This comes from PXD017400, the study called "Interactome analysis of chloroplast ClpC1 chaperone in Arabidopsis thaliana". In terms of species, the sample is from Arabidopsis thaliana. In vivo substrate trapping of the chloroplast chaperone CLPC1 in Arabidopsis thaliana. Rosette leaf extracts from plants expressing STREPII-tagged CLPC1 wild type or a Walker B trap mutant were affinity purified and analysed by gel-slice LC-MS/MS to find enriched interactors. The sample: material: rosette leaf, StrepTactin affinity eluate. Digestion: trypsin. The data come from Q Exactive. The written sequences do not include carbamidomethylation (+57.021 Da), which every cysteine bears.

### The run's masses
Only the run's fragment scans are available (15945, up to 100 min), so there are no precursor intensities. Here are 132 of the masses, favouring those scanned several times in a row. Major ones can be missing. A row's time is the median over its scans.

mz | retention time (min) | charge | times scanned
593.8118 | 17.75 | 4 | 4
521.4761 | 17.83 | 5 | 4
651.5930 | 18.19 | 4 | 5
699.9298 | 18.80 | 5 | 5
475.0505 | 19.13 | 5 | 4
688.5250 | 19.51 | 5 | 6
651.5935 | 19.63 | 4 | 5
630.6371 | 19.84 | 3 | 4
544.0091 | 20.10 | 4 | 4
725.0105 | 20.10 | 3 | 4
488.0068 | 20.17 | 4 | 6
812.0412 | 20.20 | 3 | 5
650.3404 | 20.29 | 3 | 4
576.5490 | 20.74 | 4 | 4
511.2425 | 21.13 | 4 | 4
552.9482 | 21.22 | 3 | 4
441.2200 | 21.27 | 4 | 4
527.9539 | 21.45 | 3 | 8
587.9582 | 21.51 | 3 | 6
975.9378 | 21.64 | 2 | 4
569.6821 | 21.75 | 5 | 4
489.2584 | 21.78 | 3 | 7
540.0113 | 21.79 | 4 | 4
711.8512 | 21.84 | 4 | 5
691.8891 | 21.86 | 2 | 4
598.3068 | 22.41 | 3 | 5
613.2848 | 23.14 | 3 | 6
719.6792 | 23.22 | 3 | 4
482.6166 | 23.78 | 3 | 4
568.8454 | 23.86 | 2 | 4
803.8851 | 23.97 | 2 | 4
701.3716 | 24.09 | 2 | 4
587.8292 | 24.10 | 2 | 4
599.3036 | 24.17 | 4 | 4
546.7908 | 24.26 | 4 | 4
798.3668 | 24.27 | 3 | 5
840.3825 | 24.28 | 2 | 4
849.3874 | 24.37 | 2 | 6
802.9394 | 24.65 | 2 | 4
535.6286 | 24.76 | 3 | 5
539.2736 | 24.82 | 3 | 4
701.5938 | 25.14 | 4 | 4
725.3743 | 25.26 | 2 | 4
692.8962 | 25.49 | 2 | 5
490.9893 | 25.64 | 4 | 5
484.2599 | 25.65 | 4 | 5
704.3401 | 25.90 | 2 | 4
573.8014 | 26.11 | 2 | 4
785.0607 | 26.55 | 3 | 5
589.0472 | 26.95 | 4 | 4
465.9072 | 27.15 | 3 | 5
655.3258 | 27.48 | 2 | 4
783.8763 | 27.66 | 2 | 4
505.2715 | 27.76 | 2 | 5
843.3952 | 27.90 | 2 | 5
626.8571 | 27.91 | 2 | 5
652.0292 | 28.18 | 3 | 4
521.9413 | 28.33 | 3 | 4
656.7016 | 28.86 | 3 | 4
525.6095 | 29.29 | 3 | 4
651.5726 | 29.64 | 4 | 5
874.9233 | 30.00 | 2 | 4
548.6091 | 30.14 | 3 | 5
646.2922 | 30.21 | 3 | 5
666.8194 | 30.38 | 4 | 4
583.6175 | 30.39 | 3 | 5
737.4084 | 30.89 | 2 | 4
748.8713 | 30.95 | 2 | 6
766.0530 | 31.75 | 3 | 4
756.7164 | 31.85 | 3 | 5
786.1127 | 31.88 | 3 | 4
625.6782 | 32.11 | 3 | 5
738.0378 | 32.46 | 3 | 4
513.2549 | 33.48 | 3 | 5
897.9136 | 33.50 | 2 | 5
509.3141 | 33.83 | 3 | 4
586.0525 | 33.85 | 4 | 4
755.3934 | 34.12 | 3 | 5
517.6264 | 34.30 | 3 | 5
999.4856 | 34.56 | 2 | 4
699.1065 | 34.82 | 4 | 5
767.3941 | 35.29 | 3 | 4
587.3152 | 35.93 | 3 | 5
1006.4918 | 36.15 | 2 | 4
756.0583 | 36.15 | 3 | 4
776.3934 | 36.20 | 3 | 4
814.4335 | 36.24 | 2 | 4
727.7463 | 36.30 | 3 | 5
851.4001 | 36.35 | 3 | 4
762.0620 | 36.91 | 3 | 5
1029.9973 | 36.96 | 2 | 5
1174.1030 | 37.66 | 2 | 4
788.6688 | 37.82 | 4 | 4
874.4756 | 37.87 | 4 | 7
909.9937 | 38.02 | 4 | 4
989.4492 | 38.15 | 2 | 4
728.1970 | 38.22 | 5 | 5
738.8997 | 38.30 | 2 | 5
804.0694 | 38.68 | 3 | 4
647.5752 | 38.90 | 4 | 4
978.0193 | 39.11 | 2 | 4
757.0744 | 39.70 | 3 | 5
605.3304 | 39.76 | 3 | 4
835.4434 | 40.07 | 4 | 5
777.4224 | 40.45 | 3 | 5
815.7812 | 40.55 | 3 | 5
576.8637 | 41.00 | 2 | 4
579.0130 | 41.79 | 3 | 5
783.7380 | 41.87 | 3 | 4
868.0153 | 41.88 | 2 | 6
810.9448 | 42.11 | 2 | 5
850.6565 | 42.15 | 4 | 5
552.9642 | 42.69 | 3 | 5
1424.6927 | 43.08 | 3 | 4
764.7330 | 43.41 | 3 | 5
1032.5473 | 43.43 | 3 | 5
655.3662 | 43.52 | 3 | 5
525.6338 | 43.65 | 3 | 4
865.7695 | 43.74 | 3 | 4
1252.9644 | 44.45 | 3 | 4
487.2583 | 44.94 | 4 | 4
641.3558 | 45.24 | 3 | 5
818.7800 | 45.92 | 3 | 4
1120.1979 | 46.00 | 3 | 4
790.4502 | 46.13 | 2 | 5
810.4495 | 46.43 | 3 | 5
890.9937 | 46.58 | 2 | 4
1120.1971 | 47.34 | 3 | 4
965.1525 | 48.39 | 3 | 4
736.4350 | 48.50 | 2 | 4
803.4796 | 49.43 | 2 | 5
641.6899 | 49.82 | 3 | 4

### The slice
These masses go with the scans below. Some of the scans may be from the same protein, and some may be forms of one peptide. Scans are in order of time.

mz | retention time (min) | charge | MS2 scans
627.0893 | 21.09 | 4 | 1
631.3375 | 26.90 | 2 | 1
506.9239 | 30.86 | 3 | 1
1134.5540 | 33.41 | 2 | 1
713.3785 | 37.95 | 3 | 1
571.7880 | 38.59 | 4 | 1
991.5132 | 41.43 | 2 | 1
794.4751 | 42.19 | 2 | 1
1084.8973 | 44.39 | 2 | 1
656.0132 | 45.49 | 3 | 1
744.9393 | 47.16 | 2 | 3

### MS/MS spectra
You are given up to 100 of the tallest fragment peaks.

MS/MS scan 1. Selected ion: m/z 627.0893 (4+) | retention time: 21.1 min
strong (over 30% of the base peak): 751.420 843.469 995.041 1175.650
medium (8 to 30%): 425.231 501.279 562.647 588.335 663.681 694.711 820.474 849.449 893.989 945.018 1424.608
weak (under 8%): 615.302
Ion assignments: 849.449 = y7+, 425.231 = y7++, 1175.650 = y10+ +PTK, 588.335 = y10++, 751.420 = y13++ +PTK, 501.279 = y13+++, 843.469 = y15++ +PS, 562.647 = y15+++, 893.989 = y16++ +T, 995.041 = y18++ +TT, 663.681 = y18+++
Peptide: TTTNVTTTPSPTKPTKPETFISR (confidence 90%)

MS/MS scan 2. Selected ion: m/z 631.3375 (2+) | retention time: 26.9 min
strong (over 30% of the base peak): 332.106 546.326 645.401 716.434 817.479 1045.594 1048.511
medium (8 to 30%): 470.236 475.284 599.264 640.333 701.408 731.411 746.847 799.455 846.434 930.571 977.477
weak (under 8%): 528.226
Ion assignments: 475.284 = y4+, 546.326 = y5+ +A, 645.401 = y6+ +V, 716.434 = y7+ +A, 817.479 = y8+ +T, 930.571 = y9+ +L, 1045.594 = y10+ +D, 332.106 = b3+ +TDD, 799.455 = y8-H2O+, 528.226 = b5-H2O+, 599.264 = b6-H2O+
Peptide: TDDLTAVAQISK (confidence 99%)

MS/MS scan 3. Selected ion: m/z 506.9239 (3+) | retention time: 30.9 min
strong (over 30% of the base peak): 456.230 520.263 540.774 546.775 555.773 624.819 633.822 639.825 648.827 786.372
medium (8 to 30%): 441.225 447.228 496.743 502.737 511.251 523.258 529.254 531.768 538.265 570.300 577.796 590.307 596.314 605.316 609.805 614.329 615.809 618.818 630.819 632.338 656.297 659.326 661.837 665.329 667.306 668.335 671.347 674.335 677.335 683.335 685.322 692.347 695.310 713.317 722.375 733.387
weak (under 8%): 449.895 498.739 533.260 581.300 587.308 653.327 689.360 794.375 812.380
Ion assignments: no ion series assigned
Peptide: unidentified

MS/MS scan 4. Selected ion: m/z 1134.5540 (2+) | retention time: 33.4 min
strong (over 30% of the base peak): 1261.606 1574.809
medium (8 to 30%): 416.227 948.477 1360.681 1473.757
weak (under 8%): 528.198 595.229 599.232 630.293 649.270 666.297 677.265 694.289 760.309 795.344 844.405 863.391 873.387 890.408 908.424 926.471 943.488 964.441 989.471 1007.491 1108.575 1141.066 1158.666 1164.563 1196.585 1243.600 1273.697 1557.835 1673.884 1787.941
Ion assignments: 416.227 = y4+, 863.391 = y9+, 964.441 = y10+ +T, 1164.563 = y12+ +SI, 1261.606 = y13+ +P, 1360.681 = y14+ +V, 1473.757 = y15+ +L, 1574.809 = y16+ +T, 1673.884 = y17+ +V, 1787.941 = y18+ +N, 595.229 = b5+, 694.289 = b6+ +V, 795.344 = b7+ +T, 908.424 = b8+ +L, 1007.491 = b9+ +V, 1243.600 = y13-H2O+, 630.293 = b6-CH4SO+, 677.265 = b6-NH3+, 890.408 = b8-H2O+, 989.471 = b9-H2O+, 666.297 = a6+
Peptide: FM(+15.99)DANVTLVPSITSSSADPSGR (confidence 90%)

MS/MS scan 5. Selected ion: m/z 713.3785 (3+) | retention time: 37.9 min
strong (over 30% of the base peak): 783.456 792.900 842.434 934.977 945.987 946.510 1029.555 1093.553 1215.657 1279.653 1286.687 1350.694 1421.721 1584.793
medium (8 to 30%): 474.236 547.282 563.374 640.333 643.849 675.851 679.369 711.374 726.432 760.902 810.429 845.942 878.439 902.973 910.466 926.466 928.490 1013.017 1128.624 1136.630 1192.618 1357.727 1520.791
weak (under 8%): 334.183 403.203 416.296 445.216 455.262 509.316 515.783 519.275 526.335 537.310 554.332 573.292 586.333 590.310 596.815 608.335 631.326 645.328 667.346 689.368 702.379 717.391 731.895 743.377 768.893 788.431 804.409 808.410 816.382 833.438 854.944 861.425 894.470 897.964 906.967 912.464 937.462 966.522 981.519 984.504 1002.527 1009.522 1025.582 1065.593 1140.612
Ion assignments: 416.296 = y3+ +LKR, 563.374 = y4+ +F, 726.432 = y5+ +Y, 783.456 = y6+ +G, 1093.553 = y8+ +M(+15.99)Y, 547.282 = y8++, 596.815 = y9++ +V, 1279.653 = y10+ +S, 640.333 = y10++, 1350.694 = y11+ +A, 675.851 = y11++, 1421.721 = y12+ +A, 711.374 = y12++, 1584.793 = y13+ +Y, 792.900 = y13++, 842.434 = y14++ +V, 934.977 = y16++ +GQ, 984.504 = y17++ +V, 1013.017 = y18++ +G, 455.262 = b5+, 554.332 = b6+ +V, 717.391 = b7+ +Y, 788.431 = b8+ +A, 946.510 = b10+ +AS, 1192.618 = b12+ +VM(+15.99), 1029.555 = y8-CH4SO+, 1128.624 = y9-CH4SO+, 1215.657 = y10-CH4SO+, 608.335 = y10-CH4SO++, 631.326 = y10-H2O++, 1286.687 = y11-CH4SO+, 643.849 = y11-CH4SO++, 667.346 = y11-NH3++, 1357.727 = y12-CH4SO+, 679.369 = y12-CH4SO++, 1520.791 = y13-CH4SO+, 760.902 = y13-CH4SO++, 833.438 = y14-H2O++, 897.964 = y15-NH3++, 902.973 = y16-CH4SO++, 926.466 = y16-NH3++, 537.310 = b6-NH3+, 928.490 = b10-H2O+, 526.335 = a6+
Peptide: LGVGQVYAASVM(+15.99)YGYFLKR (confidence 99%)

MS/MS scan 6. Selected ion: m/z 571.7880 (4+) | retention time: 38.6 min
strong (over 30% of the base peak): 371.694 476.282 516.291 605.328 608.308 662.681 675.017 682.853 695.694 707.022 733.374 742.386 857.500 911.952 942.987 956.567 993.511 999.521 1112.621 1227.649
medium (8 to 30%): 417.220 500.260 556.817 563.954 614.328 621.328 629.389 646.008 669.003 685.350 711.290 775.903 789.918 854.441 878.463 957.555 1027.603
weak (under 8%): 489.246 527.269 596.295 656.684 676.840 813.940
Ion assignments: 476.282 = y4+, 605.328 = y5+ +E, 742.386 = y6+ +H, 371.694 = y6++, 999.521 = y9+ +GSL, 500.260 = y9++, 1112.621 = y10+ +L, 556.817 = y10++, 1227.649 = y11+ +D, 614.328 = y11++, 682.853 = y12++ +H, 733.374 = y13++ +T, 489.246 = y13+++, 789.918 = y14++ +L, 854.441 = y15++ +E, 911.952 = y16++ +D, 608.308 = y16+++, 646.008 = y17+++ +L, 675.017 = y18+++ +S
Peptide: FNSLDELTHDLGSLHELSTR (confidence 99%)

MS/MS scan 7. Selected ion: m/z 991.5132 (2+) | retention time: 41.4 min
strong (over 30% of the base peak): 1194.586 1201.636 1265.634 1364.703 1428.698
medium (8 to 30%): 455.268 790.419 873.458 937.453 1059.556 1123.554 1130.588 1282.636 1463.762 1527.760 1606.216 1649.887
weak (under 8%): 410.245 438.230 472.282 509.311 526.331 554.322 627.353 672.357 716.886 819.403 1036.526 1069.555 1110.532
Compared with scan 5, this peptide measures about 156.10 Da lighter. Recurring here: that scan's b5+ and b6+. Moved by the same mass: that scan's y6+ to 627.353 (y5+ here), y8+ to 937.453 (y7+ here), y10+ to 1123.554 (y9+ here), y11+ to 1194.586 (y10+ here), y12+ to 1265.634 (y11+ here).
Ion assignments: 627.353 = y5+, 790.419 = y6+ +Y, 937.453 = y7+ +M(+15.99), 1036.526 = y8+ +V, 1123.554 = y9+ +S, 1194.586 = y10+ +A, 1265.634 = y11+ +A, 1428.698 = y12+ +Y, 1527.760 = y13+ +V, 455.268 = b5+, 554.322 = b6+ +V, 873.458 = y7-CH4SO+, 1059.556 = y9-CH4SO+, 1130.588 = y10-CH4SO+, 1201.636 = y11-CH4SO+, 1364.703 = y12-CH4SO+, 1463.762 = y13-CH4SO+, 819.403 = y14-H2O++, 438.230 = b5-NH3+
Peptide: LGVGQVYAASVM(+15.99)YGYFLK (confidence 99%)

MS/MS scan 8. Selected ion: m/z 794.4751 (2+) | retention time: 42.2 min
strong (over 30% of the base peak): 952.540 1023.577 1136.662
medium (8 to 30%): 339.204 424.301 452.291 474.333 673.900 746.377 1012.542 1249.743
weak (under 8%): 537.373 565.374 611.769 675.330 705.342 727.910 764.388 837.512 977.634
Ion assignments: 474.333 = y4+, 837.512 = y7+ +TYV, 952.540 = y8+ +D, 1023.577 = y9+ +A, 1136.662 = y10+ +L, 1249.743 = y11+ +L, 673.900 = y12++ +P, 339.204 = b4+, 452.291 = b5+ +L, 565.374 = b6+ +L
Peptide: LAGPLLADTYVTLLK (confidence 99%)

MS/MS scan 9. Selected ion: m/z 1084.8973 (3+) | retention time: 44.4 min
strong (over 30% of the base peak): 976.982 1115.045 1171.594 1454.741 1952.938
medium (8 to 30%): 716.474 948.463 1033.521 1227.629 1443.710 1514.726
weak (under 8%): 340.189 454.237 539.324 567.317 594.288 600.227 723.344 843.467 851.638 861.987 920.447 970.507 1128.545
Ion assignments: 594.288 = y5+, 723.344 = y6+ +E, 1128.545 = y9+ +YNK, 1227.629 = y10+ +V, 1443.710 = y12+ +SE, 1514.726 = y13+ +A, 948.463 = y17++, 1952.938 = y18+ +G, 976.982 = y18++, 1033.521 = y19++ +L, 1115.045 = y20++ +Y, 1171.594 = y21++ +L, 1454.741 = y26++, 340.189 = PLE internal, 567.317 = PLENI internal
Peptide: ATGIPLENILYLGGPNIASEVYNKEYANAR at M+2 (confidence 55%) / ATGIPLEN(+0.98)ILYLGGPNIASEVYNKEYANAR at M+1 (confidence 35%)

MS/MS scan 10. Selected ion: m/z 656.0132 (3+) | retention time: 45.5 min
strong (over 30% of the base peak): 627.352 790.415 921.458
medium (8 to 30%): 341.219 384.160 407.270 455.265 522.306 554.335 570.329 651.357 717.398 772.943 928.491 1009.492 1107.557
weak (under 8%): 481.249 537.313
Relative to scan 7, this peptide measures about 15.99 Da lighter. Recurring here: that scan's b5+, b6+, y5+ and y6+. Moved by the same mass: scan 7's y7+ to 921.458, y9+ to 1107.557.
Ion assignments: 407.270 = y3+ +FLK, 570.329 = y4+ +Y, 627.352 = y5+ +G, 790.415 = y6+ +Y, 921.458 = y7+ +M, 1107.557 = y9+ +SV, 455.265 = b5+, 554.335 = b6+ +V, 717.398 = b7+ +Y, 537.313 = b6-NH3+, 928.491 = b10-H2O+, 384.160 = YGY internal, 481.249 = GYFL internal
Peptide: LGVGQVYAASVMYGYFLK (confidence 99%)

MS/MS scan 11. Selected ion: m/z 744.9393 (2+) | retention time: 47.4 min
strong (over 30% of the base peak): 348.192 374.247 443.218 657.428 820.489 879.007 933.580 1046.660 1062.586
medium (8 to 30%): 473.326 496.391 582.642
Ion assignments: 374.247 = y3+ +VQK, 657.428 = y6+ +ALV, 820.489 = y7+ +Y, 933.580 = y8+ +L, 1046.660 = y9+ +I, 443.218 = b4+, 348.192 = LYA internal
Peptide: ALEEILYALVVQK (confidence 90%)

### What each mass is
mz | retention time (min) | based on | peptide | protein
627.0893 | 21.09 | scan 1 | TTTNVTTTPSPTKPTKPETFISR | ALS
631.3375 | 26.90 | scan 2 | TDDLTAVAQISK | Alanine-tRNA ligase, putative (DUF760) (Q9LP80)
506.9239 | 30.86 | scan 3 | not assigned | -
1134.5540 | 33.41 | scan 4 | FM(+15.99)DANVTLVPSITSSSADPSGR | Alanine-tRNA ligase, putative (DUF760) (Q9LP80)
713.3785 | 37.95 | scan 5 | LGVGQVYAASVM(+15.99)YGYFLKR | Alanine-tRNA ligase, putative (DUF760) (Q9LP80)
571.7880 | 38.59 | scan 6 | FNSLDELTHDLGSLHELSTR | TRAPPC12
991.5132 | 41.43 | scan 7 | LGVGQVYAASVM(+15.99)YGYFLK | Alanine-tRNA ligase, putative (DUF760) (Q9LP80)
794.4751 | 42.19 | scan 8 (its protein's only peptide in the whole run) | LAGPLLADTYVTLLK | At3g07690 (or a close relative) (rests on one peptide)
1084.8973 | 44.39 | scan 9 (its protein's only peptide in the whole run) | ATGIPLENILYLGGPNIASEVYNKEYANAR at M+2 (uncertain) | At3g07690 (rests on one peptide)
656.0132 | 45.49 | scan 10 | LGVGQVYAASVMYGYFLK | Alanine-tRNA ligase, putative (DUF760) (Q9LP80)
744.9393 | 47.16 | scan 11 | ALEEILYALVVQK | Alanine-tRNA ligase, putative (DUF760) (Q9LP80)

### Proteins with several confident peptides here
- Scans 2, 4, 5, 7, 10 and 11: 5 peptides of Alanine-tRNA ligase, putative (DUF760) (At1g48450, Q9LP80). These scans cover residues 156-190 and 225-255 of its 423 residues.
- Scans 8 and 9: 2 peptides of Glycerol-3-phosphate dehydrogenase [NAD(+)] At3g07690, cytosolic (At3g07690, Q9S785). These scans cover residues 211-240 and 324-338 of its 456 residues. 1 of the peptides could also come from a close relative.